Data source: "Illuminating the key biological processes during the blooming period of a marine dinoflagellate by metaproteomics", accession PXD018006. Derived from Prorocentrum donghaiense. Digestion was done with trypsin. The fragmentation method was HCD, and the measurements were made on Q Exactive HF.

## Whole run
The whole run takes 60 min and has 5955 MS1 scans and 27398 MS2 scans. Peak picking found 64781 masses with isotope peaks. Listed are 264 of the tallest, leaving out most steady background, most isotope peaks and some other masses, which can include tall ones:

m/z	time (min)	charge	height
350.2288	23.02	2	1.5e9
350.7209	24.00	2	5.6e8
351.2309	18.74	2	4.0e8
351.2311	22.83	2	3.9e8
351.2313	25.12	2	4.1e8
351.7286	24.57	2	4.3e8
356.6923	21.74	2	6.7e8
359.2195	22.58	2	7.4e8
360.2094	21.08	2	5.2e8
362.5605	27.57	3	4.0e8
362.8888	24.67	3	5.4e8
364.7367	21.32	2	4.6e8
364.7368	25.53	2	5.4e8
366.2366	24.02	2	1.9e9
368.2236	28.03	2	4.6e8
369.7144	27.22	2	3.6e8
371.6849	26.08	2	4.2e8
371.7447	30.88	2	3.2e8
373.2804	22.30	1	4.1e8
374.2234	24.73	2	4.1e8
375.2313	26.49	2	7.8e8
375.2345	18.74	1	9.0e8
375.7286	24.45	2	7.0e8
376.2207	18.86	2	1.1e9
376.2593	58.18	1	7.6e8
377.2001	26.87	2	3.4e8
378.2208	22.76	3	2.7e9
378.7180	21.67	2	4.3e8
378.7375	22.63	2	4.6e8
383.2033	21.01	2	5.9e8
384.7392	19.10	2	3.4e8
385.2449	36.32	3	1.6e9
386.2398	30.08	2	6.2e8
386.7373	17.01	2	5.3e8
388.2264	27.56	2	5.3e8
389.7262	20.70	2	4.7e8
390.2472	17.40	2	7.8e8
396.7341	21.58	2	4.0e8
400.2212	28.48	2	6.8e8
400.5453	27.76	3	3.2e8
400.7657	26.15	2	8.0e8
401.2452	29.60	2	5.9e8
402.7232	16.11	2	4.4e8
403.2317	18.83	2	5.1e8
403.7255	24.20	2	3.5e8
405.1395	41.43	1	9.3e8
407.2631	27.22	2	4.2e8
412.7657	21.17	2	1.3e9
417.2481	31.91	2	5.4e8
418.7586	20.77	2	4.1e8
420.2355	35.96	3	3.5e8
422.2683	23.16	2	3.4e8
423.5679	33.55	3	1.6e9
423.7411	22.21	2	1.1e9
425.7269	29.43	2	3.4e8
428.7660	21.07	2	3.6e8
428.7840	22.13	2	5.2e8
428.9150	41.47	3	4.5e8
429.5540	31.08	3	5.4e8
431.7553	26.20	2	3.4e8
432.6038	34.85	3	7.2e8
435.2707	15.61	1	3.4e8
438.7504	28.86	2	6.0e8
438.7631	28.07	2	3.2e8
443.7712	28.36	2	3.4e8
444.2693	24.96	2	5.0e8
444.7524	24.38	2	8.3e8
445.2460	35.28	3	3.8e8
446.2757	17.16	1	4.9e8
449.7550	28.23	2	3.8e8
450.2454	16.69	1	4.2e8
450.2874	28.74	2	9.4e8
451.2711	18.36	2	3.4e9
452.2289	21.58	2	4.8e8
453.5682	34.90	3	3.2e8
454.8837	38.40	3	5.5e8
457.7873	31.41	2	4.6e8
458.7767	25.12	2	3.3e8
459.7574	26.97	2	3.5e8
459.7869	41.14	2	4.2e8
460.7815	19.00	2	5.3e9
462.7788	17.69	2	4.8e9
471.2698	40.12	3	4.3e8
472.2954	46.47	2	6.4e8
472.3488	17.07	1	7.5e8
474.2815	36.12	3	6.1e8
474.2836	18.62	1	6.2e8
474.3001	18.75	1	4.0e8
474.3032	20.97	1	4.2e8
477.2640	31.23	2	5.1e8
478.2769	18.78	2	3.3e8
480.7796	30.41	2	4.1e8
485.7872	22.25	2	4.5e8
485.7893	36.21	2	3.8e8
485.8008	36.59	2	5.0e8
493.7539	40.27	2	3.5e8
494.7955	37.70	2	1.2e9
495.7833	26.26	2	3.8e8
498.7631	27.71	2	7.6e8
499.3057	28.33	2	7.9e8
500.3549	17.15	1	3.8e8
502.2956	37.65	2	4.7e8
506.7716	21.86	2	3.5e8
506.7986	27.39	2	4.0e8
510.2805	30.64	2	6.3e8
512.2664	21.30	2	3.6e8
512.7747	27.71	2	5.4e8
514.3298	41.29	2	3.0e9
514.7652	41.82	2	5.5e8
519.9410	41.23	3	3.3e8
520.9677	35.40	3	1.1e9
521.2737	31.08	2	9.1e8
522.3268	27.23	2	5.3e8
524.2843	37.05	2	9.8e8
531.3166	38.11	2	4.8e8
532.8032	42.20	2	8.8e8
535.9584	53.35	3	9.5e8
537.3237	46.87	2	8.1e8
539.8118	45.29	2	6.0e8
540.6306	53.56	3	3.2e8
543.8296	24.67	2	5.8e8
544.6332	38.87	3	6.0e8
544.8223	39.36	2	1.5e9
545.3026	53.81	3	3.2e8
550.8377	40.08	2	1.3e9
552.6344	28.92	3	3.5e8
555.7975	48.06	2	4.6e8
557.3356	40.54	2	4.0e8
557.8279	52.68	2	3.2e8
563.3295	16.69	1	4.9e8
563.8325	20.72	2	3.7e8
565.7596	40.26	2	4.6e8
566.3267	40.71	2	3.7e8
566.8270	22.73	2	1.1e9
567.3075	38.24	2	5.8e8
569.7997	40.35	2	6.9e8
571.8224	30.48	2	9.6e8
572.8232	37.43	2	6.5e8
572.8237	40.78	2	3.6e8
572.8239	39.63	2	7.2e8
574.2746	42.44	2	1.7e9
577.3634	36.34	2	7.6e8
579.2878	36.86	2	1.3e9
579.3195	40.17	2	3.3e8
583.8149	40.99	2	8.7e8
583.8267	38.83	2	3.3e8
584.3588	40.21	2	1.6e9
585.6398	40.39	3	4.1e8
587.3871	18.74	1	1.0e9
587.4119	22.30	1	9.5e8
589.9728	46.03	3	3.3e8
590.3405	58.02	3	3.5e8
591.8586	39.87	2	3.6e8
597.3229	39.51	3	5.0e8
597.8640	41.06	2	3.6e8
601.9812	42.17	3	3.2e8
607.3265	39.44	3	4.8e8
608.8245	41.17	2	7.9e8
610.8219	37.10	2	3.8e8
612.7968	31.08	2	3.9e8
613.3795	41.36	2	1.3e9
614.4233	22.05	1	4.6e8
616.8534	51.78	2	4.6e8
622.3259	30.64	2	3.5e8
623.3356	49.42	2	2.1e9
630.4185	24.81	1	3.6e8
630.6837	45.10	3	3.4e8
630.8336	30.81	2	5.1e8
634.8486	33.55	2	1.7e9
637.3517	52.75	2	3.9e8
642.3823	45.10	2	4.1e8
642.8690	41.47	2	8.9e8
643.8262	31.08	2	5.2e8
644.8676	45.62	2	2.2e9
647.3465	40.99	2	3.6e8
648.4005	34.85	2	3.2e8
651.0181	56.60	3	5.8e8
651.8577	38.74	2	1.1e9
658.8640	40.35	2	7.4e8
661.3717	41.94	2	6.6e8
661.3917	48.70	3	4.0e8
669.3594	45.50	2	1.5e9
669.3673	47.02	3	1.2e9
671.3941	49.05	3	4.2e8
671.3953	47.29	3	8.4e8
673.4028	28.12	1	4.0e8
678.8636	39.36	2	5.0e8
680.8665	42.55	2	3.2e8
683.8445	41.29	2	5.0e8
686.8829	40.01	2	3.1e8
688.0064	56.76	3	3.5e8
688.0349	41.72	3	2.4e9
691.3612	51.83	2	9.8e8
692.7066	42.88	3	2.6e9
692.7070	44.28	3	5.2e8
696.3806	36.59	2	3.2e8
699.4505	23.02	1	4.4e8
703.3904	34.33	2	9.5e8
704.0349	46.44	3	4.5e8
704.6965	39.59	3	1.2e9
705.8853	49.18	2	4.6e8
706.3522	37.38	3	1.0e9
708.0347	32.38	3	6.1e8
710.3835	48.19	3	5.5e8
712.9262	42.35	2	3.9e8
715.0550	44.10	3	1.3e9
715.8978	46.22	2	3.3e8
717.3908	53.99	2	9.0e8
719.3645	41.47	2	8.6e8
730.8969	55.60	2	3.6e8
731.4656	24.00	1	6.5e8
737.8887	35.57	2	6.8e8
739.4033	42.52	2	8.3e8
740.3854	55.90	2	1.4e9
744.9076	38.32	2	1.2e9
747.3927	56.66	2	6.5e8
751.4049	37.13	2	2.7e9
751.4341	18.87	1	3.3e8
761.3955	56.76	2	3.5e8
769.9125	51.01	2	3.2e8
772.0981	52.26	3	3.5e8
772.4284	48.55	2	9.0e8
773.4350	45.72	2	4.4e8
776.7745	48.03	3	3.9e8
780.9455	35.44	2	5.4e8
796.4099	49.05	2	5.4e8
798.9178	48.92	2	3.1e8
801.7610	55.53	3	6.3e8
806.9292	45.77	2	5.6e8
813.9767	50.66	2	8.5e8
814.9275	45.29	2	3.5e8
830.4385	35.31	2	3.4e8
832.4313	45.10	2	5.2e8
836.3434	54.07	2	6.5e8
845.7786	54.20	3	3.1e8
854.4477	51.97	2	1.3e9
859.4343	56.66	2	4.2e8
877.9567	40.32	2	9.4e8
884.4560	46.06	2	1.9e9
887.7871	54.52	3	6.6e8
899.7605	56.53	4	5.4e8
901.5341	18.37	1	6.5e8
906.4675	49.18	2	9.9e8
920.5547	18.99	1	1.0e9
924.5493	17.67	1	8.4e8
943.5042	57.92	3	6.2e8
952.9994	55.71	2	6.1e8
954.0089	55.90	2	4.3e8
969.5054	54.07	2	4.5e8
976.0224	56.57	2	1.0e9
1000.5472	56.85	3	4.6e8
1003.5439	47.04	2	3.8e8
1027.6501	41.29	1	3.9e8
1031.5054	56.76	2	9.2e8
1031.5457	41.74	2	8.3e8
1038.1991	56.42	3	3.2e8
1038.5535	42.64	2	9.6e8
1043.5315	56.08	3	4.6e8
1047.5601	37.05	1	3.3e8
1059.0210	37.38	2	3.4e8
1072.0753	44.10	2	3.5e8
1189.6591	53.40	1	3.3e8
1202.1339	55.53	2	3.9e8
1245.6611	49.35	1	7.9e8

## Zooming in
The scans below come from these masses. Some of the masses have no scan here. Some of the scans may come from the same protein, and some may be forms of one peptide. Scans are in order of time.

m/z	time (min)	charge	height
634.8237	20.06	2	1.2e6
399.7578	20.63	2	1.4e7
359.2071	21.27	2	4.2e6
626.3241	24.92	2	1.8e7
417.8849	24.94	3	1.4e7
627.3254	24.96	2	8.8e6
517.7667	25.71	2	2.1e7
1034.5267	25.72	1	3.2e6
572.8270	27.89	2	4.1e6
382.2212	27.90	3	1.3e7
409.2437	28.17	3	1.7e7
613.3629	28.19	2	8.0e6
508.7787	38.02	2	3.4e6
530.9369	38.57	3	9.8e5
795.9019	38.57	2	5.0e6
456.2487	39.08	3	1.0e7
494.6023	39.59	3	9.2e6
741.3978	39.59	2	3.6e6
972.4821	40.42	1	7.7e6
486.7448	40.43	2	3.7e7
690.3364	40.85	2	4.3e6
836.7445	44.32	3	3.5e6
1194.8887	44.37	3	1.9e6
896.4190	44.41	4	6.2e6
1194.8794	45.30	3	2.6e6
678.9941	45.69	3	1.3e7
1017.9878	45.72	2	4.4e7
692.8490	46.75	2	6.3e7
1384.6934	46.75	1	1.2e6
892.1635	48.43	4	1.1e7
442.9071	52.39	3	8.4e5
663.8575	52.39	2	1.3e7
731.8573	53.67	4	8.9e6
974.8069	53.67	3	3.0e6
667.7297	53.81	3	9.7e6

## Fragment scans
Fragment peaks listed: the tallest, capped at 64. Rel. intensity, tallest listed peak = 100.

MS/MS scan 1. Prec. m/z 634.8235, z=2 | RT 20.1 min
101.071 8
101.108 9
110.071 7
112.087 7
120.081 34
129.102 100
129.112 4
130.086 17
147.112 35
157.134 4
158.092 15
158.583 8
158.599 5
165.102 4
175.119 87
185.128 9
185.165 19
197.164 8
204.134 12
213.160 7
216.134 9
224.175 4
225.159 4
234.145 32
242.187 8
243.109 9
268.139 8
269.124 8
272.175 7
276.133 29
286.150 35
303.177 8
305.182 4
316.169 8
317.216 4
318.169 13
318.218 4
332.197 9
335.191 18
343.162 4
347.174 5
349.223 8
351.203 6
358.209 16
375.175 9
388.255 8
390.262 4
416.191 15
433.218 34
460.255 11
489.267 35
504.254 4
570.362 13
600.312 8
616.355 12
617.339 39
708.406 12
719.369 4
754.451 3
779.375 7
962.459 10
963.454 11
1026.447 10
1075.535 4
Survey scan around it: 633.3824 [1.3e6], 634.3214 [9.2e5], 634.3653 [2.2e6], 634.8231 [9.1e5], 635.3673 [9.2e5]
Candidates:
1) KLNEM(+15.99)FPSASK at M+1: 99%
Protein: Protein kinase domain-containing protein (PCOR1329_LOCUS54166, A0ABN9V5Q1, Prorocentrum cordatum)
Identified fragments: 101.11 is a1 | 120.08 is imm F | 129.10 is y1-H2O | 130.09 is y1-NH3 | 147.11 is y1 | 216.13 is y2-H2O | 224.18 is b2-H2O | 225.16 is b2-NH3 | 234.15 is y2 | 242.19 is b2 | 305.18 is y3 | 343.16 is int. PSAS | 489.27 is y5 | 719.37 is y7-CH4SO | 779.38 is b6 | 962.46 is y9-CH4SO | 963.45 is b8 | 1026.45 is y9 | 1075.54 is y10-CH4SO

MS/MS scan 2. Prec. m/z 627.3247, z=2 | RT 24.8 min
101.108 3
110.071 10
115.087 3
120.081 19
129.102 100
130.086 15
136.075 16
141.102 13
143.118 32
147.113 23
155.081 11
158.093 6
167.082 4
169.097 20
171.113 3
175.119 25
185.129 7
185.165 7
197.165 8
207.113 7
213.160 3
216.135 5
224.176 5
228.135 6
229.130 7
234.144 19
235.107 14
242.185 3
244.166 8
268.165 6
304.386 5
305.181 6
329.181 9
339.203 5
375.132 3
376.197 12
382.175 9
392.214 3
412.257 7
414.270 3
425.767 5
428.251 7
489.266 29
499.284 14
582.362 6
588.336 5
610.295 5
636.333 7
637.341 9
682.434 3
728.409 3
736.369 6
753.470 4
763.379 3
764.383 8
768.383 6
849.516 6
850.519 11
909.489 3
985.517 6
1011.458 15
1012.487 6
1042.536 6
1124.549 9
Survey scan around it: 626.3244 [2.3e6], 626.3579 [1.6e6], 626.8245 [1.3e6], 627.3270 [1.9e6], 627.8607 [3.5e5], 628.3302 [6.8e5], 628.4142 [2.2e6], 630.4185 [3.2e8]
Candidates:
1) KLNEMFPSASK at M+2: 98%
Protein: Protein kinase domain-containing protein (PCOR1329_LOCUS54166, A0ABN9V5Q1, Prorocentrum cordatum)
Identified fragments: 101.11 is a1 | 120.08 is imm F | 129.10 is y1-H2O | 130.09 is y1-NH3 | 147.11 is y1 | 216.14 is y2-H2O | 224.18 is b2-H2O | 234.14 is y2 | 242.19 is b2 | 305.18 is y3 | 339.20 is b3-NH3 | 375.13 is int. NEM | 392.21 is y4 | 489.27 is y5 | 636.33 is y6 | 637.34 is y6 13C | 763.38 is b6 | 764.38 is b6 13C

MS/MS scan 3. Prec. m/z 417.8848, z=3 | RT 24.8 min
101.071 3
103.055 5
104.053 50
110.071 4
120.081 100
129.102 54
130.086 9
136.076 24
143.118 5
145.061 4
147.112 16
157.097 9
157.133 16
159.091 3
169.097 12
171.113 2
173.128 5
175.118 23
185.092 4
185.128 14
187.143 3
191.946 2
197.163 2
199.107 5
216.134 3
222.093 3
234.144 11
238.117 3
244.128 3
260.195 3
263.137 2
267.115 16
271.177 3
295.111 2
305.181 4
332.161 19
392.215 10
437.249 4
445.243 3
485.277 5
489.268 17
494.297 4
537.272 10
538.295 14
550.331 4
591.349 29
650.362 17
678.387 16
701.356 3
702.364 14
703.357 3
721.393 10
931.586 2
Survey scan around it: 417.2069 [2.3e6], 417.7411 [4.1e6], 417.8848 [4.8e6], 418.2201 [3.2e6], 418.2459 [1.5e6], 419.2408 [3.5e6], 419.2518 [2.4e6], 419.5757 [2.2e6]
Candidates:
1) KLNEMFPSASK: 99%
Protein: Protein kinase domain-containing protein (PCOR1329_LOCUS54166, A0ABN9V5Q1, Prorocentrum cordatum)
Identified fragments: 104.05 is imm M | 120.08 is imm F | 129.10 is y1-H2O | 130.09 is y1-NH3 | 147.11 is y1 | 216.13 is y2-H2O | 234.14 is y2 | 305.18 is y3 | 332.16 is int. FPS | 392.22 is y4 | 485.28 is b4 | 489.27 is y5

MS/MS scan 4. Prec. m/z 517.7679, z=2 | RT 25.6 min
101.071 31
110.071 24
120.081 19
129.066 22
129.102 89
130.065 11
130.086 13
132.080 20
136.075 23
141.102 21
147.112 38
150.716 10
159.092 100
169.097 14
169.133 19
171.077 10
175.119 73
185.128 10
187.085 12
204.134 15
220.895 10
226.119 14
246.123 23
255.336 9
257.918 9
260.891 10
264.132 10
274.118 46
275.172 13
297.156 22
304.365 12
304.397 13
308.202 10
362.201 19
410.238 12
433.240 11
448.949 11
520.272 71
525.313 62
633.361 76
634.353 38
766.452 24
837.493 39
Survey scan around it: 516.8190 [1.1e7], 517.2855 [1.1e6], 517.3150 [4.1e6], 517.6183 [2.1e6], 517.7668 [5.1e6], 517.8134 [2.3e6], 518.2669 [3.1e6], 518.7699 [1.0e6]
Candidates:
1) GASWISASAGK: 99%
Protein: Sel1 repeat family protein (PCOR1329_LOCUS83829, A0ABN9Y9N2, Prorocentrum cordatum)
Identified fragments: 101.07 is a2 | 129.07 is b2 | 129.10 is y1-H2O | 130.09 is y1-NH3 | 147.11 is y1 | 159.09 is imm W | 204.13 is y2 | 275.17 is y3 | 362.20 is y4 | 433.24 is y5 | 520.27 is y6 | 633.36 is y7

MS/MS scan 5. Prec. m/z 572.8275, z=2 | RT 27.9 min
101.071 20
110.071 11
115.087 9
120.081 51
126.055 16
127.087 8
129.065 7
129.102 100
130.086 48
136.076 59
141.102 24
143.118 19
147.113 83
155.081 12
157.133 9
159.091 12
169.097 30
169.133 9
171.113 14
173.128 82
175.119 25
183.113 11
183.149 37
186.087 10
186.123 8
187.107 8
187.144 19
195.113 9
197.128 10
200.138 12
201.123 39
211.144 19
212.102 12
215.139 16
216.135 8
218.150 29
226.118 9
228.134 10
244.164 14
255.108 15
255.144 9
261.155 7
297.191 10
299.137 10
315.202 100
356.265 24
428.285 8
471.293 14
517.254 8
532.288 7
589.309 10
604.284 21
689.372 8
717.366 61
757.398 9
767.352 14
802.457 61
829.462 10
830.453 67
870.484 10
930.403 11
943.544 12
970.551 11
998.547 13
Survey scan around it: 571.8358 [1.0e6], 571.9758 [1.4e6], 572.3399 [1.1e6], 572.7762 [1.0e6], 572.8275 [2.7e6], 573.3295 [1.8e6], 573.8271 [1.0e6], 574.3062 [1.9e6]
Candidates:
1) DRFLGQLPAK: 99%
Protein: Uncharacterized protein (PCOR1329_LOCUS77310, A0ABN9XJA6, Prorocentrum cordatum)
Identified fragments: 101.07 is imm Q | 120.08 is imm F | 129.10 is y1-H2O | 130.09 is y1-NH3 | 147.11 is y1 | 200.14 is y2-H2O | 201.12 is y2-NH3 | 218.15 is y2 | 255.11 is b2-NH3 | 297.19 is y3-H2O | 315.20 is y3 | 428.29 is y4 | 532.29 is b4 | 589.31 is b5 | 689.37 is a6 | 717.37 is b6 | 802.46 is a7 | 830.45 is b7 | 970.55 is a9 | 998.55 is b9

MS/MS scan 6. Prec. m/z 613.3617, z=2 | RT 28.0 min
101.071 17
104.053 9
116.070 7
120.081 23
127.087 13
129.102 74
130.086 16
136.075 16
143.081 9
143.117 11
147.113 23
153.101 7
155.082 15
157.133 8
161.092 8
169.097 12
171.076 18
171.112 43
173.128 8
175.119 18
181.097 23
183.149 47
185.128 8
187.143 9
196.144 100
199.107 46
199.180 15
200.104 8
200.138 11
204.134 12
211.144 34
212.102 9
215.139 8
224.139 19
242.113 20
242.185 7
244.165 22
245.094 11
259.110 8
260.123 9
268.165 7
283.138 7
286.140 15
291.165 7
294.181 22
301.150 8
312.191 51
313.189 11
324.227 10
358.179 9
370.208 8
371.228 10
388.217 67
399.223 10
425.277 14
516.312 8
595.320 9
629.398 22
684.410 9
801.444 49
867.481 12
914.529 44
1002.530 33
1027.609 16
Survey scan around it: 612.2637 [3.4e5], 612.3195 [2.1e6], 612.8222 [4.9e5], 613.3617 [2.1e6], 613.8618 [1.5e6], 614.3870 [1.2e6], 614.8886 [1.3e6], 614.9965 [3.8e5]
Candidates:
1) TPILGDLKPSGK: 99%
Protein: dihydroxy-acid dehydratase (PCOR1329_LOCUS78487, A0ABN9XSH3, Prorocentrum cordatum)
Identified fragments: 129.10 is y1-H2O | 130.09 is y1-NH3 | 147.11 is y1 | 171.11 is a2 | 181.10 is b2-H2O | 199.11 is b2 | 204.13 is y2 | 242.11 is int. PSG | 286.14 is int. LGD | 291.17 is y3 | 294.18 is b3-H2O | 312.19 is b3 | 313.19 is int. KPS | 324.23 is int. PIL | 370.21 is y4-H2O | 388.22 is y4 | 399.22 is int. ILGD | 425.28 is b4 | 516.31 is y5 | 629.40 is y6 | 801.44 is y8 | 914.53 is y9 | 1027.61 is y10

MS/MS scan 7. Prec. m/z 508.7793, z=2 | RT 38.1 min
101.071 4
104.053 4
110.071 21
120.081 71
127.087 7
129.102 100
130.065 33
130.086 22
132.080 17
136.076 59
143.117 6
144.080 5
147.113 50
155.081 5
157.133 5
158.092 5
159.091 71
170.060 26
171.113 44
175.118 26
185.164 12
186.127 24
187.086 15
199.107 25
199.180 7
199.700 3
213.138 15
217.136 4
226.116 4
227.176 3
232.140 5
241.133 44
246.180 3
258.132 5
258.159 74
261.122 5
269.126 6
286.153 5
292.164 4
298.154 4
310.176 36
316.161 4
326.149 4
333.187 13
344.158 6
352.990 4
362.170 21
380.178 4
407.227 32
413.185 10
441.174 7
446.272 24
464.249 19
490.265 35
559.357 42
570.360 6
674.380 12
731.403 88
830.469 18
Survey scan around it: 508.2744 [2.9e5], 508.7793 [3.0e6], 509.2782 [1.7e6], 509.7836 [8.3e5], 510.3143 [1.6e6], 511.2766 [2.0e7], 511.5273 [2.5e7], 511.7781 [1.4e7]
Candidates:
1) WVGDIITGR: 99%
Protein: Uncharacterized protein (PCOR1329_LOCUS77310, A0ABN9XJA6, Prorocentrum cordatum)
Identified fragments: 158.09 is y1-NH3 | 159.09 is imm W | 175.12 is y1 | 232.14 is y2 | 258.16 is a2 | 286.15 is b2 | 316.16 is y3-NH3 | 333.19 is y3 | 407.23 is y8-NH3 2+ | 446.27 is y4 | 559.36 is y5 | 674.38 is y6 | 731.40 is y7 | 830.47 is y8

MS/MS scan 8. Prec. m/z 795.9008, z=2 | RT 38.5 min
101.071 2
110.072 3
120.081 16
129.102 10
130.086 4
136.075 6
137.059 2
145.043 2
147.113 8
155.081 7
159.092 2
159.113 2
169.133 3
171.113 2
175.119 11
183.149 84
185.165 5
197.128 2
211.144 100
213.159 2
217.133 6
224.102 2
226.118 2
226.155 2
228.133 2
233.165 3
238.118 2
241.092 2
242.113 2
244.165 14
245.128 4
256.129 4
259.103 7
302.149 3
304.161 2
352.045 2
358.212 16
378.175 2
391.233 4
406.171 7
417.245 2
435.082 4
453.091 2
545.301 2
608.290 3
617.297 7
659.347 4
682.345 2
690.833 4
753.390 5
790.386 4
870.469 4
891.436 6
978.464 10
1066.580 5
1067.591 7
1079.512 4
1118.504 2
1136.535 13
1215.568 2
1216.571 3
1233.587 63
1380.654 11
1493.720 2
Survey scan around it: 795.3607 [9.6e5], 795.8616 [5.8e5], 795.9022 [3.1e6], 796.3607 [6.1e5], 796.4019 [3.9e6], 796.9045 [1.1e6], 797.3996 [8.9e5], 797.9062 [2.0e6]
Candidates:
1) PIFPGTSTMNQLER: 99%
Protein: Protein kinase domain-containing protein (PCOR1329_LOCUS54166, A0ABN9V5Q1, Prorocentrum cordatum)
Identified fragments: 101.07 is imm Q | 120.08 is imm F | 155.08 is int. PG | 175.12 is y1 | 183.15 is a2 | 211.14 is b2 | 217.13 is int. FP-CO | 238.12 is int. PGT-H2O | 245.13 is int. FP | 256.13 is int. PGT | 302.15 is int. FPG | 304.16 is y2 | 358.21 is b3 | 417.25 is y3 | 545.30 is y4 | 608.29 is y11-H2O 2+ | 617.30 is y11 2+ | 659.35 is y5 | 690.83 is y12 2+ | 790.39 is y6 | 891.44 is y7 | 978.46 is y8 | 1079.51 is y9 | 1136.54 is y10 | 1215.57 is y11-H2O | 1216.57 is y11-NH3 | 1233.59 is y11 | 1380.65 is y12

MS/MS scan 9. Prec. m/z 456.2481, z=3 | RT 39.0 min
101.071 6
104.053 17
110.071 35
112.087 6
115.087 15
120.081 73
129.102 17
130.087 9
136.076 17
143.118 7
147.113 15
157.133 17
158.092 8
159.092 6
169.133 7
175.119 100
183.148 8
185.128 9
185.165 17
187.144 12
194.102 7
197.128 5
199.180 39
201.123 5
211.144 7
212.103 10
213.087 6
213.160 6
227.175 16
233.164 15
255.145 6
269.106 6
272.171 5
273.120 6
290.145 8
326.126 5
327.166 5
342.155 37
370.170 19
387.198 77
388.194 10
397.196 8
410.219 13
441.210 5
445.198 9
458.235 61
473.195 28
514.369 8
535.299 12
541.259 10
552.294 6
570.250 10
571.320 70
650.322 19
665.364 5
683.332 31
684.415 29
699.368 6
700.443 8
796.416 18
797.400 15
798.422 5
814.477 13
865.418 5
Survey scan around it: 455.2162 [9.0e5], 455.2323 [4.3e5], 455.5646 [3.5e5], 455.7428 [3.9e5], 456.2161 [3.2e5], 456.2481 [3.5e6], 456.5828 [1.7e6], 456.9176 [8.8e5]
Candidates:
1) FGHMPLILAPDR: 99%
Protein: glutamate--tRNA ligase (PCOR1329_LOCUS78799, A0ABN9XQ64, Prorocentrum cordatum)
Identified fragments: 104.05 is imm M | 110.07 is imm H | 112.09 is imm R-NH3 | 120.08 is imm F | 157.13 is int. LA-CO | 158.09 is y1-NH3 | 175.12 is y1 | 183.15 is int. PL-CO | 185.13 is int. LA | 194.10 is y3 2+ | 199.18 is int. LI-CO | 211.14 is int. PL | 213.09 is int. PD | 227.18 is int. LI | 269.11 is int. HM | 273.12 is y2-NH3 | 290.15 is y2 | 326.13 is int. GHM | 342.16 is b3 | 370.17 is y3-NH3 | 387.20 is y3 | 441.21 is y4-NH3 | 445.20 is a4 | 458.24 is y4 | 473.20 is b4 | 570.25 is b5 | 571.32 is y5 | 683.33 is b6 | 796.42 is b7

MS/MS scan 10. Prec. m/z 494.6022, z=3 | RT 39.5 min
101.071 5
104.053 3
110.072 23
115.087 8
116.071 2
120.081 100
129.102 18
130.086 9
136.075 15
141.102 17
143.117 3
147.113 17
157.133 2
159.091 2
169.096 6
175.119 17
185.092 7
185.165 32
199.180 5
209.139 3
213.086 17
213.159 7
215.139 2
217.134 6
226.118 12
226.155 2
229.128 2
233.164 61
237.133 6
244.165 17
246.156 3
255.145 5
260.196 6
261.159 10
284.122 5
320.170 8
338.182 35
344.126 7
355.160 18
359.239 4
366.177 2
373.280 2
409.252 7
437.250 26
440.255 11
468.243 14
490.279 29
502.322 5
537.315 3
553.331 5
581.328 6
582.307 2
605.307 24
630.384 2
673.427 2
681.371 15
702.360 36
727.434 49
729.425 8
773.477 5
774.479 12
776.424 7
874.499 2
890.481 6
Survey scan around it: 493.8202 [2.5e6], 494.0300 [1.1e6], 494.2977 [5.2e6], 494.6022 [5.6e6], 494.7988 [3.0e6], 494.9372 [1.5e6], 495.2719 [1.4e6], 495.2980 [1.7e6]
Candidates:
1) VTHVPFVPDMIAR: 99%
Protein: Uncharacterized protein (PCOR1329_LOCUS45900, A0ABN9U7F2, Prorocentrum cordatum)
Identified fragments: 104.05 is imm M | 110.07 is imm H | 120.08 is imm F | 175.12 is y1 | 185.09 is int. PD-CO | 213.09 is int. PD | 229.13 is y2-NH3 | 237.13 is y4-NH3 2+ | 246.16 is y2 | 320.17 is b3-H2O | 338.18 is b3 | 344.13 is int. PDM | 359.24 is y3 | 409.25 is a4 | 437.25 is b4 | 490.28 is y4 | 605.31 is y5 | 681.37 is b6 | 702.36 is y6

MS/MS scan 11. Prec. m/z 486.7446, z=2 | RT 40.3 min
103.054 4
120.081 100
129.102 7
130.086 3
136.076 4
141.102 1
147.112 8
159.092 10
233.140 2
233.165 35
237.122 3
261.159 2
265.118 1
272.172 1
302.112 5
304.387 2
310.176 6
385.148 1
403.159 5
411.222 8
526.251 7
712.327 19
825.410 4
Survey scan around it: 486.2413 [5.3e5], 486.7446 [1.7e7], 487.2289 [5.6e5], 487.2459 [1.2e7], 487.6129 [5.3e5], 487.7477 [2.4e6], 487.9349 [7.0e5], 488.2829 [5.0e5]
Candidates:
1) FLWDTYK: 99%
Protein: PCI domain-containing protein (PCOR1329_LOCUS43059, A0ABN9TZS1, Prorocentrum cordatum)
Identified fragments: 120.08 is imm F | 129.10 is y1-H2O | 130.09 is y1-NH3 | 136.08 is imm Y | 147.11 is y1 | 159.09 is imm W | 233.17 is a2 | 237.12 is int. TY-CO | 261.16 is b2 | 265.12 is int. TY | 302.11 is int. WD | 310.18 is y2 | 385.15 is int. WDT-H2O | 403.16 is int. WDT | 411.22 is y3 | 526.25 is y4 | 712.33 is y5 | 825.41 is y6

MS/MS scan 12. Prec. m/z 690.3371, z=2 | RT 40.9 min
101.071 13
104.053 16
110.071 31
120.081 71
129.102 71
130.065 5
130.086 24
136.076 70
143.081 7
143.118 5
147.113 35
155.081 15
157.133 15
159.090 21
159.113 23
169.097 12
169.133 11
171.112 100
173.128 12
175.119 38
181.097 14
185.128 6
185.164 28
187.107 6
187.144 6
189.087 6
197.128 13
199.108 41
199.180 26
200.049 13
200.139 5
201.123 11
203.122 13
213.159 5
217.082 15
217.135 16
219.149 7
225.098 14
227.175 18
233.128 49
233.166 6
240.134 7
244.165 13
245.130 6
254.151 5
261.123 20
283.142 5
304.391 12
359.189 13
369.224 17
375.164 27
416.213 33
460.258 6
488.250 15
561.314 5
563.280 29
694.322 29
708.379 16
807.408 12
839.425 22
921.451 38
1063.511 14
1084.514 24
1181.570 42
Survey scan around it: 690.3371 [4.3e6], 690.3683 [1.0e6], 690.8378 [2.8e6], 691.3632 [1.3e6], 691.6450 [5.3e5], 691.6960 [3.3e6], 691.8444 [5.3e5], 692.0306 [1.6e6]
Candidates:
1) PTPYNIMFGPDK: 99%
Protein: Calreticulin (PCOR1329_LOCUS48656, A0ABN9UHU1, Prorocentrum cordatum)
Identified fragments: 104.05 is imm M | 120.08 is imm F | 129.10 is y1-H2O | 130.09 is y1-NH3 | 136.08 is imm Y | 147.11 is y1 | 155.08 is int. GP | 171.11 is a2 | 181.10 is b2-H2O | 199.11 is b2 | 217.14 is int. IM-CO | 233.13 is int. PY-CO | 245.13 is int. IM | 261.12 is int. PY | 359.19 is y3 | 375.16 is int. PYN | 416.21 is y4 | 488.25 is int. PYNI | 563.28 is y5 | 694.32 is y6 | 807.41 is y7 | 921.45 is y8 | 1084.51 is y9 | 1181.57 is y10

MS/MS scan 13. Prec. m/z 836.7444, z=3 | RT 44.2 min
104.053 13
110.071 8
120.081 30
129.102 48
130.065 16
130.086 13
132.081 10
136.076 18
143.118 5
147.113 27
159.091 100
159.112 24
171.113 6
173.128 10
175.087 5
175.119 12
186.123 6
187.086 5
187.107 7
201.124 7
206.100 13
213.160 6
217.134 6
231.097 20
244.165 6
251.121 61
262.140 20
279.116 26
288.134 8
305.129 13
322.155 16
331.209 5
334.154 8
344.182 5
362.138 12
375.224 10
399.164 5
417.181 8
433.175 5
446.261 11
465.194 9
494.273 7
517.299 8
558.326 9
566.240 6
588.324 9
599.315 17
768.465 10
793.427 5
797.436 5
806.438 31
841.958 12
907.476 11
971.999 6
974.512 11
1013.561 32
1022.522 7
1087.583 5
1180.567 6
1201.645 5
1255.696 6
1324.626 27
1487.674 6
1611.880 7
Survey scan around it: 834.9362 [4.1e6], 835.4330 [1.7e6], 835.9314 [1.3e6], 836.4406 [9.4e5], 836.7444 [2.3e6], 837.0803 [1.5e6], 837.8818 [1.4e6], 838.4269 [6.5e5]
Candidates:
1) MFWTEMAPTGTGGKPSGALAAAIDK: 99%
Protein: Superoxide dismutase [Fe] (PCOR1329_LOCUS74928, A0ABN9XBY3, Prorocentrum cordatum)
Identified fragments: 104.05 is imm M | 120.08 is imm F | 129.10 is y1-H2O | 130.09 is y1-NH3 | 147.11 is y1 | 159.09 is imm W | 186.12 is int. GK | 231.10 is int. TE | 251.12 is a2 | 262.14 is y2 | 279.12 is b2 | 288.13 is int. WT | 334.15 is int. FW | 362.14 is int. TEM | 375.22 is y3 | 433.18 is int. TEMA | 446.26 is y4 | 465.19 is b3 | 517.30 is y5 | 566.24 is b4 | 797.44 is y18-H2O 2+ | 806.44 is y18 2+ | 841.96 is y19 2+ | 907.48 is y20 2+ | 972.00 is y21 2+ | 1013.56 is y11 | 1022.52 is y22 2+ | 1255.70 is y14 | 1611.88 is y18

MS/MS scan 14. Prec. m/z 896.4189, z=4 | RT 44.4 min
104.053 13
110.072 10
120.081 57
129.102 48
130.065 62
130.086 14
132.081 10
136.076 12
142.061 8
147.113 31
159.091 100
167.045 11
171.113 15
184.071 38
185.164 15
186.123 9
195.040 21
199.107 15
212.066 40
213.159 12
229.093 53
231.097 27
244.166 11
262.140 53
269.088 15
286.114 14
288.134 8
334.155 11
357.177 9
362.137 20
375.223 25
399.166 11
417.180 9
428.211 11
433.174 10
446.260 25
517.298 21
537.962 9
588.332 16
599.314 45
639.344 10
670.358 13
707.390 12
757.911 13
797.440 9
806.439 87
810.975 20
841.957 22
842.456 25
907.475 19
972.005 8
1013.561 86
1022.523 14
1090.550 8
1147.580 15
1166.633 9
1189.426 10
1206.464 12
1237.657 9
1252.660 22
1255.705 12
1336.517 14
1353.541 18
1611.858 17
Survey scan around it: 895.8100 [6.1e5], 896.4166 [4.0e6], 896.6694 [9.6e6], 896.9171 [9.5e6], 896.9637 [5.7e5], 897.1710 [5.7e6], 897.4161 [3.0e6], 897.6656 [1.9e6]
Compared with scan 13, this peptide measures about 1074.44 Da heavier. Recurring here: scan 13's y11, y14, y18, y18 2+, y19 2+, y20 2+, y21 2+ and y22 2+. Moved by the same mass: scan 13's b2 to 1353.54 (b12 here).
Candidates:
1) NNGGGFYNHNMFWTEMAPTGTGGKPSGALAAAIDK: 99%
Protein: Superoxide dismutase [Fe] (PCOR1329_LOCUS74928, A0ABN9XBY3, Prorocentrum cordatum)
Identified fragments: 104.05 is imm M | 110.07 is imm H | 120.08 is imm F | 129.10 is y1-H2O | 130.09 is y1-NH3 | 136.08 is imm Y | 147.11 is y1 | 159.09 is imm W | 171.11 is int. PT-CO | 186.12 is int. GK | 199.11 is int. PT | 212.07 is b2-NH3 | 229.09 is b2 | 231.10 is int. TE | 262.14 is y2 | 269.09 is b3-NH3 | 286.11 is b3 | 288.13 is int. WT | 334.16 is int. FW | 357.18 is int. PTGT | 362.14 is int. TEM | 375.22 is y3 | 433.17 is int. TEMA | 446.26 is y4 | 517.30 is y5 | 537.96 is y18 3+ | 588.33 is y6 | 670.36 is y15-NH3 2+ | 707.39 is y16 2+ | 757.91 is y17 2+ | 797.44 is y18-H2O 2+ | 806.44 is y18 2+ | 841.96 is y19 2+ | 842.46 is y19 2+ 13C | 907.48 is y20 2+ | 972.01 is y21 2+ | 1013.56 is y11 | 1022.52 is y22 2+ | 1206.46 is b11 | 1255.71 is y14 | 1336.52 is b12-NH3 | 1353.54 is b12 | 1611.86 is y18

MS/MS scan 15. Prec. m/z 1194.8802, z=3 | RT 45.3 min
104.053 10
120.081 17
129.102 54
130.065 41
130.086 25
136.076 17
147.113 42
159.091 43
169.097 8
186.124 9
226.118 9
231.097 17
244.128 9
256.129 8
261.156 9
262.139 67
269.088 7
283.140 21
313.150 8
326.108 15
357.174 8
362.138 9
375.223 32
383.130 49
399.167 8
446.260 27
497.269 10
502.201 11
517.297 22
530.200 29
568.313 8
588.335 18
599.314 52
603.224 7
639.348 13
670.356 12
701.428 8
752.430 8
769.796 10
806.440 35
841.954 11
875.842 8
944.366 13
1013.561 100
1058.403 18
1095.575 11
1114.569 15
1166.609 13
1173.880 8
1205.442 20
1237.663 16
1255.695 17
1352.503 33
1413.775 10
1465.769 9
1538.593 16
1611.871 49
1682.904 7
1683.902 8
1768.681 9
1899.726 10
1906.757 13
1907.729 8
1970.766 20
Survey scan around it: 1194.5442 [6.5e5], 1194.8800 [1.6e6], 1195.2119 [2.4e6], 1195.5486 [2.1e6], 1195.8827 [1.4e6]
Same neutral mass as scan 14, in a different charge state. Recurring here: that scan's y4, y5, y6, y11, y14, y18, y18 2+ and y19 2+.
Candidates:
1) NNGGGFYNHNMFWTEMAPTGTGGKPSGALAAAIDK: 90%
Protein: Superoxide dismutase [Fe] (PCOR1329_LOCUS74928, A0ABN9XBY3, Prorocentrum cordatum)
Identified fragments: 104.05 is imm M | 120.08 is imm F | 129.10 is y1-H2O | 130.09 is y1-NH3 | 136.08 is imm Y | 147.11 is y1 | 159.09 is imm W | 169.10 is int. AP | 186.12 is int. GK | 231.10 is int. TE | 244.13 is y2-H2O | 256.13 is int. PTG | 262.14 is y2 | 269.09 is b3-NH3 | 313.15 is int. PSGA | 326.11 is b4-NH3 | 357.17 is int. PTGT | 362.14 is int. TEM | 375.22 is y3 | 383.13 is b5-NH3 | 446.26 is y4 | 497.27 is int. PSGALA | 517.30 is y5 | 530.20 is b6-NH3 | 588.34 is y6 | 670.36 is y15-NH3 2+ | 806.44 is y18 2+ | 841.95 is y19 2+ | 944.37 is b9-NH3 | 1013.56 is y11 | 1058.40 is b10-NH3 | 1255.70 is y14 | 1413.78 is y16 | 1611.87 is y18 | 1682.90 is y19 | 1683.90 is y19 13C

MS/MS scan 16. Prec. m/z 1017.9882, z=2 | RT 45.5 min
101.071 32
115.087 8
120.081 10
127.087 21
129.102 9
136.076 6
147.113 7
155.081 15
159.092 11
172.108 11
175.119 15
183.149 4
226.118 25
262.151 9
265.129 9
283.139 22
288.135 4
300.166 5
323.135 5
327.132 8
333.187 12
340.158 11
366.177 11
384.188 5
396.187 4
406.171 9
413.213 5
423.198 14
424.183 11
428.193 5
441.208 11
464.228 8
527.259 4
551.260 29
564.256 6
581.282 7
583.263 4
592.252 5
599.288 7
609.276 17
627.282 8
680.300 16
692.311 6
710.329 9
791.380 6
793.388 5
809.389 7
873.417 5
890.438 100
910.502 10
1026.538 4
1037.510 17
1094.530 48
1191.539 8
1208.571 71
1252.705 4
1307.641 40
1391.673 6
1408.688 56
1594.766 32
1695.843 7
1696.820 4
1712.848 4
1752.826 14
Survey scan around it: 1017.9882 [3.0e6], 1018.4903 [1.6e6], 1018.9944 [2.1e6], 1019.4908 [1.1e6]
Candidates:
1) GPQGTWTVNGFPIESMASR: 99%
Protein: Plastid light harvesting protein (PCOR1329_LOCUS71005, A0ABN9WVS4, Prorocentrum cordatum)
Identified fragments: 101.07 is imm Q | 120.08 is imm F | 127.09 is a2 | 155.08 is b2 | 159.09 is imm W | 175.12 is y1 | 226.12 is int. PQ | 262.15 is y2 | 265.13 is b3-H2O | 283.14 is b3 | 288.14 is int. TW | 323.14 is b4-NH3 | 333.19 is y3 | 340.16 is b4 | 384.19 is int. PQGT | 413.21 is a5 | 423.20 is b5-H2O | 424.18 is b5-NH3 | 441.21 is b5 | 464.23 is y4 | 551.26 is y5 | 599.29 is a6 | 609.28 is b6-H2O | 627.28 is b6 | 680.30 is y6 | 710.33 is b7-H2O | 793.39 is y7 | 809.39 is b8-H2O | 873.42 is y8-NH3 | 890.44 is y8 | 1037.51 is y9 | 1094.53 is y10 | 1191.54 is y11-NH3 | 1208.57 is y11 | 1307.64 is y12 | 1408.69 is y13 | 1594.77 is y14 | 1752.83 is y16

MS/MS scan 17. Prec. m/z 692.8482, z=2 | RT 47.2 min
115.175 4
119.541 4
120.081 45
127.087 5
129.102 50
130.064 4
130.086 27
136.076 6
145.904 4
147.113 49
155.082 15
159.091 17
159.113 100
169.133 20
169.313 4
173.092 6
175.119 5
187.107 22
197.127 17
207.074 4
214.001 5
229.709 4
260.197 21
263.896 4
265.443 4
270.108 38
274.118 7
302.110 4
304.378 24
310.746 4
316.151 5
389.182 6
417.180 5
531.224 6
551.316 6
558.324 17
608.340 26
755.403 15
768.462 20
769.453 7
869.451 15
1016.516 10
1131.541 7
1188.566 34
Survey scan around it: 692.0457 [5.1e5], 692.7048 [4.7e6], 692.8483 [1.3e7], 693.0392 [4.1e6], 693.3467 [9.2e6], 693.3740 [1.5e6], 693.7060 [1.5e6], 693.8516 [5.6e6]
Candidates:
1) VPGDFNFGSGFLK: 99%
Protein: Plastid light harvesting protein (PCOR1329_LOCUS71005, A0ABN9WVS4, Prorocentrum cordatum)
Identified fragments: 120.08 is imm F | 127.09 is int. PG-CO | 129.10 is y1-H2O | 130.09 is y1-NH3 | 147.11 is y1 | 155.08 is int. PG | 169.13 is a2 | 197.13 is b2 | 260.20 is y2 | 270.11 is int. PGD | 551.32 is y5 | 608.34 is y6 | 755.40 is y7 | 869.45 is y8 | 1016.52 is y9 | 1131.54 is y10 | 1188.57 is y11

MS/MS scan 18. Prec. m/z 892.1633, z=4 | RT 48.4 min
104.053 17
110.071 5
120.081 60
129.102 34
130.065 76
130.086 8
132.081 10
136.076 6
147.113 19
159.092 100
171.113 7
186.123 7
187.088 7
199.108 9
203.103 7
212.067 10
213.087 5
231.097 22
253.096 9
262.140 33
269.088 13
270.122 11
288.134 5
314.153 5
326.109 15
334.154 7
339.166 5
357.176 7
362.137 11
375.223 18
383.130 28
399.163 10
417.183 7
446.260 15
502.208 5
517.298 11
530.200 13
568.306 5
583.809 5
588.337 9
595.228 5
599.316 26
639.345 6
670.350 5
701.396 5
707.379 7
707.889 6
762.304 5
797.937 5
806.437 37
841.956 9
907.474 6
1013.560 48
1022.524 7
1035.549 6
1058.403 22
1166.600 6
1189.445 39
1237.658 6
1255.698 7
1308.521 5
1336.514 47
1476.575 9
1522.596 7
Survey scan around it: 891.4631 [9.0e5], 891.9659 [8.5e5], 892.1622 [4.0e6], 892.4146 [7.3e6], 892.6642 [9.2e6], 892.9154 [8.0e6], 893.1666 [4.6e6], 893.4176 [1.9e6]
Candidates:
1) N(-17.03)NGGGFYNHNMFWTEMAPTGTGGKPSGALAAAIDK: 25%
2) NN(-17.03)GGGFYNHNMFWTEMAPTGTGGKPSGALAAAIDK: 25%
3) NNGGGFYNHN(-17.03)MFWTEMAPTGTGGKPSGALAAAIDK: 10%
4) NNGGGFYN(-17.03)HNMFWTEMAPTGTGGKPSGALAAAIDK: 10%
Same sequence; the site is what is uncertain.
Protein: Superoxide dismutase [Fe] (PCOR1329_LOCUS74928, A0ABN9XBY3, Prorocentrum cordatum), if the peptide is right
Identified fragments, taking the likeliest candidate: 104.05 is imm M | 110.07 is imm H | 120.08 is imm F | 129.10 is y1-H2O | 130.09 is y1-NH3 | 136.08 is imm Y | 147.11 is y1 | 159.09 is imm W | 171.11 is int. PT-CO | 186.12 is int. GK | 199.11 is int. PT | 203.10 is int. TE-CO | 212.07 is b2 | 213.09 is int. TE-H2O | 231.10 is int. TE | 262.14 is y2 | 269.09 is b3 | 270.12 is int. WT-H2O | 288.13 is int. WT | 326.11 is b4 | 334.15 is int. FW | 357.18 is int. PTGT | 362.14 is int. TEM | 375.22 is y3 | 383.13 is b5 | 446.26 is y4 | 502.21 is a6 | 517.30 is y5 | 530.20 is b6 | 588.34 is y6 | 595.23 is b11 2+ | 806.44 is y18 2+ | 841.96 is y19 2+ | 907.47 is y20 2+ | 1013.56 is y11 | 1022.52 is y22 2+ | 1058.40 is b10 | 1189.45 is b11 | 1255.70 is y14 | 1308.52 is a12 | 1336.51 is b12 | 1522.60 is b13

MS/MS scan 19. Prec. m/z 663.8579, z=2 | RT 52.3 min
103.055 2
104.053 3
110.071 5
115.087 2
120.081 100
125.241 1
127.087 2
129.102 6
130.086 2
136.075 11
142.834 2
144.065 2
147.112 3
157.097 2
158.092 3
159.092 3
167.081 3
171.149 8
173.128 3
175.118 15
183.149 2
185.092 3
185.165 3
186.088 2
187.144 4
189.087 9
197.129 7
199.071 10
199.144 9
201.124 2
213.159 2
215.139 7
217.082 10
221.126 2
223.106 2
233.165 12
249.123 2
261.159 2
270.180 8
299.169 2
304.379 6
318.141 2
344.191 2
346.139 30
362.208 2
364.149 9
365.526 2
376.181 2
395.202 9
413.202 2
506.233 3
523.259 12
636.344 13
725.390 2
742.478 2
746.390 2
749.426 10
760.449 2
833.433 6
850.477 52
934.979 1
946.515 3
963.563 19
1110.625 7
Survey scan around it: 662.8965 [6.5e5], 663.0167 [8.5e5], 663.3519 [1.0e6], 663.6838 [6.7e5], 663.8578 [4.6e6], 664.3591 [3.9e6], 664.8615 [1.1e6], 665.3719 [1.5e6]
Candidates:
1) DTFITLLQGYR: 99%
Protein: Aldehyde dehydrogenase domain-containing protein (PCOR1329_LOCUS76437, A0ABN9XGA3, Prorocentrum cordatum)
Identified fragments: 120.08 is imm F | 136.08 is imm Y | 158.09 is y1-NH3 | 175.12 is y1 | 186.09 is int. QG | 187.14 is int. IT-CO | 189.09 is a2 | 197.13 is int. IT-H2O | 199.07 is b2-H2O | 215.14 is int. IT | 217.08 is b2 | 221.13 is int. TF-CO | 233.17 is int. FI-CO | 249.12 is int. TF | 261.16 is int. FI | 299.17 is int. LQG | 346.14 is b3-H2O | 362.21 is int. TFI | 364.15 is b3 | 395.20 is y3 | 506.23 is y4-NH3 | 523.26 is y4 | 636.34 is y5 | 749.43 is y6 | 850.48 is y7 | 963.56 is y8 | 1110.63 is y9

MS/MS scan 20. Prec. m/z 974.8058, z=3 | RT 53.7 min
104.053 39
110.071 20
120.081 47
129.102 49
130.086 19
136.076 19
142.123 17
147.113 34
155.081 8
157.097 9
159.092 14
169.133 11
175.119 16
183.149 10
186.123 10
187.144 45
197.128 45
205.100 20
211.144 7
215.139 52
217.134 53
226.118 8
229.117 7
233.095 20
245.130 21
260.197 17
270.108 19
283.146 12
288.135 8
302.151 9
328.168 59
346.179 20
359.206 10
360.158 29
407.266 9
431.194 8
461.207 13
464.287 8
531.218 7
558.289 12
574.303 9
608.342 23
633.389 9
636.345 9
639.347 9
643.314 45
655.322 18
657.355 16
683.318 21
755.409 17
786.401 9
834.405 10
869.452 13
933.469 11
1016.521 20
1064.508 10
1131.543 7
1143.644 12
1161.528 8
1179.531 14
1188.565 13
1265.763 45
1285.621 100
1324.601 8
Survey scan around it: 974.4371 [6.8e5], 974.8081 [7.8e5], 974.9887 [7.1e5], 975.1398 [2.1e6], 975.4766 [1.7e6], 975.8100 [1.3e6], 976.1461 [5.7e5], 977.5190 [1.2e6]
Candidates:
1) ITMLD(+14.02)MFEGKDDKVPGDFNFGSGFLK: 15%
2) ITMLDMFEGKD(+14.02)DKVPGDFNFGSGFLK: 15%
3) ITMLDMFEGKDD(+14.02)KVPGDFNFGSGFLK: 15%
4) ITMLDMFE(+14.02)GKDDKVPGDFNFGSGFLK: 15%
Same sequence; the site is what is uncertain.
Protein: a variant or close relative of Plastid light harvesting protein (PCOR1329_LOCUS71005, A0ABN9WVS4, Prorocentrum cordatum), if the peptide is right
Identified fragments, taking the likeliest candidate: 104.05 is imm M | 120.08 is imm F | 129.10 is y1-H2O | 130.09 is y1-NH3 | 147.11 is y1 | 155.08 is int. PG | 186.12 is int. GK | 187.14 is a2 | 197.13 is b2-H2O | 205.10 is int. TM-CO | 215.14 is b2 | 233.10 is int. TM | 245.13 is int. ML | 260.20 is y2 | 270.11 is int. PGD | 328.17 is b3-H2O | 346.18 is b3 | 407.27 is y3 | 464.29 is y4 | 531.22 is int. PGDFN | 608.34 is y6 | 643.31 is y12 2+ | 755.41 is y7 | 869.45 is y8 | 1016.52 is y9 | 1131.54 is y10 | 1188.57 is y11 | 1285.62 is y12

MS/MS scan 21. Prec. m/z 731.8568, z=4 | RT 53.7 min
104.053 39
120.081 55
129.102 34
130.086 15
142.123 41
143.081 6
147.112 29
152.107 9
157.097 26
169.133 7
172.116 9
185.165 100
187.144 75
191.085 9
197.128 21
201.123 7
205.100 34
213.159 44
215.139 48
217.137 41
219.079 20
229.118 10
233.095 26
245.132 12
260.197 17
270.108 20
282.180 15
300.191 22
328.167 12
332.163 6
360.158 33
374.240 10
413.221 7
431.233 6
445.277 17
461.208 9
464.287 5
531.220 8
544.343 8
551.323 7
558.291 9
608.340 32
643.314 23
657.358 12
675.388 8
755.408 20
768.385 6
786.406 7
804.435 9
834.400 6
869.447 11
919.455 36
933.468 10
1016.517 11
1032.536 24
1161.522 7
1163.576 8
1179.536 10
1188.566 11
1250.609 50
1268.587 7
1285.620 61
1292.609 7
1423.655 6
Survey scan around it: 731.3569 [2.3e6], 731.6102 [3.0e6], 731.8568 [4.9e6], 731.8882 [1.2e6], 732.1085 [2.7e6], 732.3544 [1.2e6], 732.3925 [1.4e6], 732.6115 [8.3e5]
Compared with scan 17, this peptide measures about 1539.72 Da heavier. The peaks in common include that scan's y1, y2, y5, y6, y7, y8, y9 and y11.
Candidates:
1) ITMLDM(+15.99)FEGKDDKVPGDFNFGSGFLK: 90%
Protein: a variant or close relative of Plastid light harvesting protein (PCOR1329_LOCUS71005, A0ABN9WVS4, Prorocentrum cordatum)
Identified fragments: 104.05 is imm M | 120.08 is imm F | 129.10 is y1-H2O | 130.09 is y1-NH3 | 147.11 is y1 | 187.14 is a2 | 197.13 is b2-H2O | 215.14 is b2 | 260.20 is y2 | 270.11 is int. PGD | 328.17 is b3-H2O | 360.16 is int. MLD | 461.21 is int. TMLD | 464.29 is y4 | 531.22 is int. PGDFN | 551.32 is y5 | 608.34 is y6 | 643.31 is y12 2+ | 755.41 is y7 | 869.45 is y8 | 1016.52 is y9 | 1188.57 is y11 | 1268.59 is y12-NH3 | 1285.62 is y12

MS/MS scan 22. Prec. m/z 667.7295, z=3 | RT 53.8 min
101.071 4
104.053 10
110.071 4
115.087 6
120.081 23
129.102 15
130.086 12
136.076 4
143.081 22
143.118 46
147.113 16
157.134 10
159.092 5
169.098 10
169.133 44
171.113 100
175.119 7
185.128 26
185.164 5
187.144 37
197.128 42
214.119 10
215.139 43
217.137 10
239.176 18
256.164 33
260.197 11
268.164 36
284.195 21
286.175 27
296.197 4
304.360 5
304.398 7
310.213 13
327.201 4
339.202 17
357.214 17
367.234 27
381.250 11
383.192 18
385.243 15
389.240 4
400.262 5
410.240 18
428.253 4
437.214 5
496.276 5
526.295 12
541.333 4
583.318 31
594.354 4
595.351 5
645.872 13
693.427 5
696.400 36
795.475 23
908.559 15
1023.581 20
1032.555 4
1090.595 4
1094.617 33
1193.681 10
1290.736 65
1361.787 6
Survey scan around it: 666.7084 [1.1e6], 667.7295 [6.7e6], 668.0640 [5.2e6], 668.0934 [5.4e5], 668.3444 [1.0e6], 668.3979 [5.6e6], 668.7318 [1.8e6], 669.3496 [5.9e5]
Candidates:
1) VALTLAAAPVADLVLGHELK: 99%
Protein: Peptidase S9 prolyl oligopeptidase catalytic domain-containing protein (PCOR1329_LOCUS73499, A0ABN9X8D5, Prorocentrum cordatum)
Identified fragments: 110.07 is imm H | 115.09 is int. AA-CO | 129.10 is y1-H2O | 130.09 is y1-NH3 | 143.08 is int. AA | 143.12 is a2 | 147.11 is y1 | 157.13 is int. AL-CO | 169.10 is int. AP | 169.13 is int. PV-CO | 171.11 is b2 | 185.13 is int. AL | 187.14 is int. LT-CO | 197.13 is int. PV | 214.12 is int. AAA | 215.14 is int. LT | 256.16 is int. LAA | 260.20 is y2 | 268.16 is int. APV | 284.20 is b3 | 286.18 is int. ALT | 327.20 is int. LAAA | 339.20 is int. AAPV | 357.21 is int. TLAA | 367.23 is b4-H2O | 383.19 is int. PVAD | 385.24 is b4 | 389.24 is y3 | 437.21 is int. LGHE | 496.28 is int. PVADL | 526.30 is y4 | 583.32 is y5 | 645.87 is y12 2+ | 693.43 is b8-H2O | 696.40 is y6 | 795.48 is y7 | 908.56 is y8 | 1023.58 is y9 | 1094.62 is y10 | 1193.68 is y11 | 1290.74 is y12 | 1361.79 is y13

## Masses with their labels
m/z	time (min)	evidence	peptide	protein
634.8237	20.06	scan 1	KLNEM(+15.99)FPSASK at M+1	Protein kinase domain-containing protein (A0ABN9V5Q1)
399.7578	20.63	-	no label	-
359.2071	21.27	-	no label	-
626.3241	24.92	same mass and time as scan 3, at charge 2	KLNEMFPSASK	Protein kinase domain-containing protein (A0ABN9V5Q1)
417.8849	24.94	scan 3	KLNEMFPSASK	Protein kinase domain-containing protein (A0ABN9V5Q1)
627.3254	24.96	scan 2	KLNEMFPSASK at M+2	Protein kinase domain-containing protein (A0ABN9V5Q1)
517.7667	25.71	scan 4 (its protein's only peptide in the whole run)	GASWISASAGK	Sel1 repeat family protein (A0ABN9Y9N2) (rests on one peptide)
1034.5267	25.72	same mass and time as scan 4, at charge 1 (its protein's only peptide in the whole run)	GASWISASAGK	Sel1 repeat family protein (A0ABN9Y9N2) (rests on one peptide)
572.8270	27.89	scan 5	DRFLGQLPAK	Uncharacterized protein (A0ABN9XJA6)
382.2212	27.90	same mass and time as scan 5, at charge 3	DRFLGQLPAK	Uncharacterized protein (A0ABN9XJA6)
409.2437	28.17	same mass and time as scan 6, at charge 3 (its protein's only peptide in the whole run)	TPILGDLKPSGK	dihydroxy-acid dehydratase (A0ABN9XSH3) (rests on one peptide)
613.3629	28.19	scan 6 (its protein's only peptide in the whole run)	TPILGDLKPSGK	dihydroxy-acid dehydratase (A0ABN9XSH3) (rests on one peptide)
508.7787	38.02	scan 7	WVGDIITGR	Uncharacterized protein (A0ABN9XJA6)
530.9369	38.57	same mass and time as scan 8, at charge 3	PIFPGTSTMNQLER	Protein kinase domain-containing protein (A0ABN9V5Q1)
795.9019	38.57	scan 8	PIFPGTSTMNQLER	Protein kinase domain-containing protein (A0ABN9V5Q1)
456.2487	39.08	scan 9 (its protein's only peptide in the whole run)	FGHMPLILAPDR	glutamate--tRNA ligase (A0ABN9XQ64) (rests on one peptide)
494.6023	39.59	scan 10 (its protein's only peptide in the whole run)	VTHVPFVPDMIAR	Uncharacterized protein (A0ABN9U7F2) (rests on one peptide)
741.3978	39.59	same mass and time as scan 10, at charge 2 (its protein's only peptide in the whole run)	VTHVPFVPDMIAR	Uncharacterized protein (A0ABN9U7F2) (rests on one peptide)
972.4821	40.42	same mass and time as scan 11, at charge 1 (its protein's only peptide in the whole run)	FLWDTYK	PCI domain-containing protein (A0ABN9TZS1) (rests on one peptide)
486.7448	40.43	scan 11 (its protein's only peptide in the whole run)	FLWDTYK	PCI domain-containing protein (A0ABN9TZS1) (rests on one peptide)
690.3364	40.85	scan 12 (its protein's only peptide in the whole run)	PTPYNIMFGPDK	Calreticulin (A0ABN9UHU1) (rests on one peptide)
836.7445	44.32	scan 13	MFWTEMAPTGTGGKPSGALAAAIDK	Superoxide dismutase [Fe] (A0ABN9XBY3)
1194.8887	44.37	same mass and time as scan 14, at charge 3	NNGGGFYNHNMFWTEMAPTGTGGKPSGALAAAIDK	Superoxide dismutase [Fe] (A0ABN9XBY3)
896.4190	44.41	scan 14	NNGGGFYNHNMFWTEMAPTGTGGKPSGALAAAIDK	Superoxide dismutase [Fe] (A0ABN9XBY3)
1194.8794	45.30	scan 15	NNGGGFYNHNMFWTEMAPTGTGGKPSGALAAAIDK	Superoxide dismutase [Fe] (A0ABN9XBY3)
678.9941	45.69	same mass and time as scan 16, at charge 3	GPQGTWTVNGFPIESMASR	Plastid light harvesting protein (A0ABN9WVS4)
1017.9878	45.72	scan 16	GPQGTWTVNGFPIESMASR	Plastid light harvesting protein (A0ABN9WVS4)
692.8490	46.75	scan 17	VPGDFNFGSGFLK	Plastid light harvesting protein (A0ABN9WVS4)
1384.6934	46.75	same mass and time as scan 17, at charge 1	VPGDFNFGSGFLK	Plastid light harvesting protein (A0ABN9WVS4)
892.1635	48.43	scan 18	N(-17.03)NGGGFYNHNMFWTEMAPTGTGGKPSGALAAAIDK (only a guess)	Superoxide dismutase [Fe] (A0ABN9XBY3), if the peptide is right
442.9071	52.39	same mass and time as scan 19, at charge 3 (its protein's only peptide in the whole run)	DTFITLLQGYR	Aldehyde dehydrogenase domain-containing protein (A0ABN9XGA3) (rests on one peptide)
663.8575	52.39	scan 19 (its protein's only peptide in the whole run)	DTFITLLQGYR	Aldehyde dehydrogenase domain-containing protein (A0ABN9XGA3) (rests on one peptide)
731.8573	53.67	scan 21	ITMLDM(+15.99)FEGKDDKVPGDFNFGSGFLK	a variant or close relative of Plastid light harvesting protein (A0ABN9WVS4)
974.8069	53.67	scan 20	ITMLD(+14.02)MFEGKDDKVPGDFNFGSGFLK (only a guess)	a variant or close relative of Plastid light harvesting protein (A0ABN9WVS4), if the peptide is right
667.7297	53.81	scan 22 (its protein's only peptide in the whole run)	VALTLAAAPVADLVLGHELK	Peptidase S9 prolyl oligopeptidase catalytic domain-containing protein (A0ABN9X8D5) (rests on one peptide)

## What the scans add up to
- Scans 1, 2, 3 and 8: 2 peptides of Protein kinase domain-containing protein (PCOR1329_LOCUS54166, A0ABN9V5Q1, Prorocentrum cordatum). These scans cover residues 337-350 and 385-395 of its 525 residues.
- Scans 5 and 7: 2 peptides of Uncharacterized protein (PCOR1329_LOCUS77310, A0ABN9XJA6, Prorocentrum cordatum). These scans cover residues 129-137 and 144-153 of its 371 residues.
- Scans 13, 14 and 15: 2 peptides of Superoxide dismutase [Fe] (PCOR1329_LOCUS74928, A0ABN9XBY3, Prorocentrum cordatum). These scans cover residues 126-160 of its 280 residues. Scan 18 may belong here too.
- Scans 16, 17 and 21: 3 peptides of Plastid light harvesting protein (PCOR1329_LOCUS71005, A0ABN9WVS4, Prorocentrum cordatum) or of its close relatives. Scan 20 may belong here too.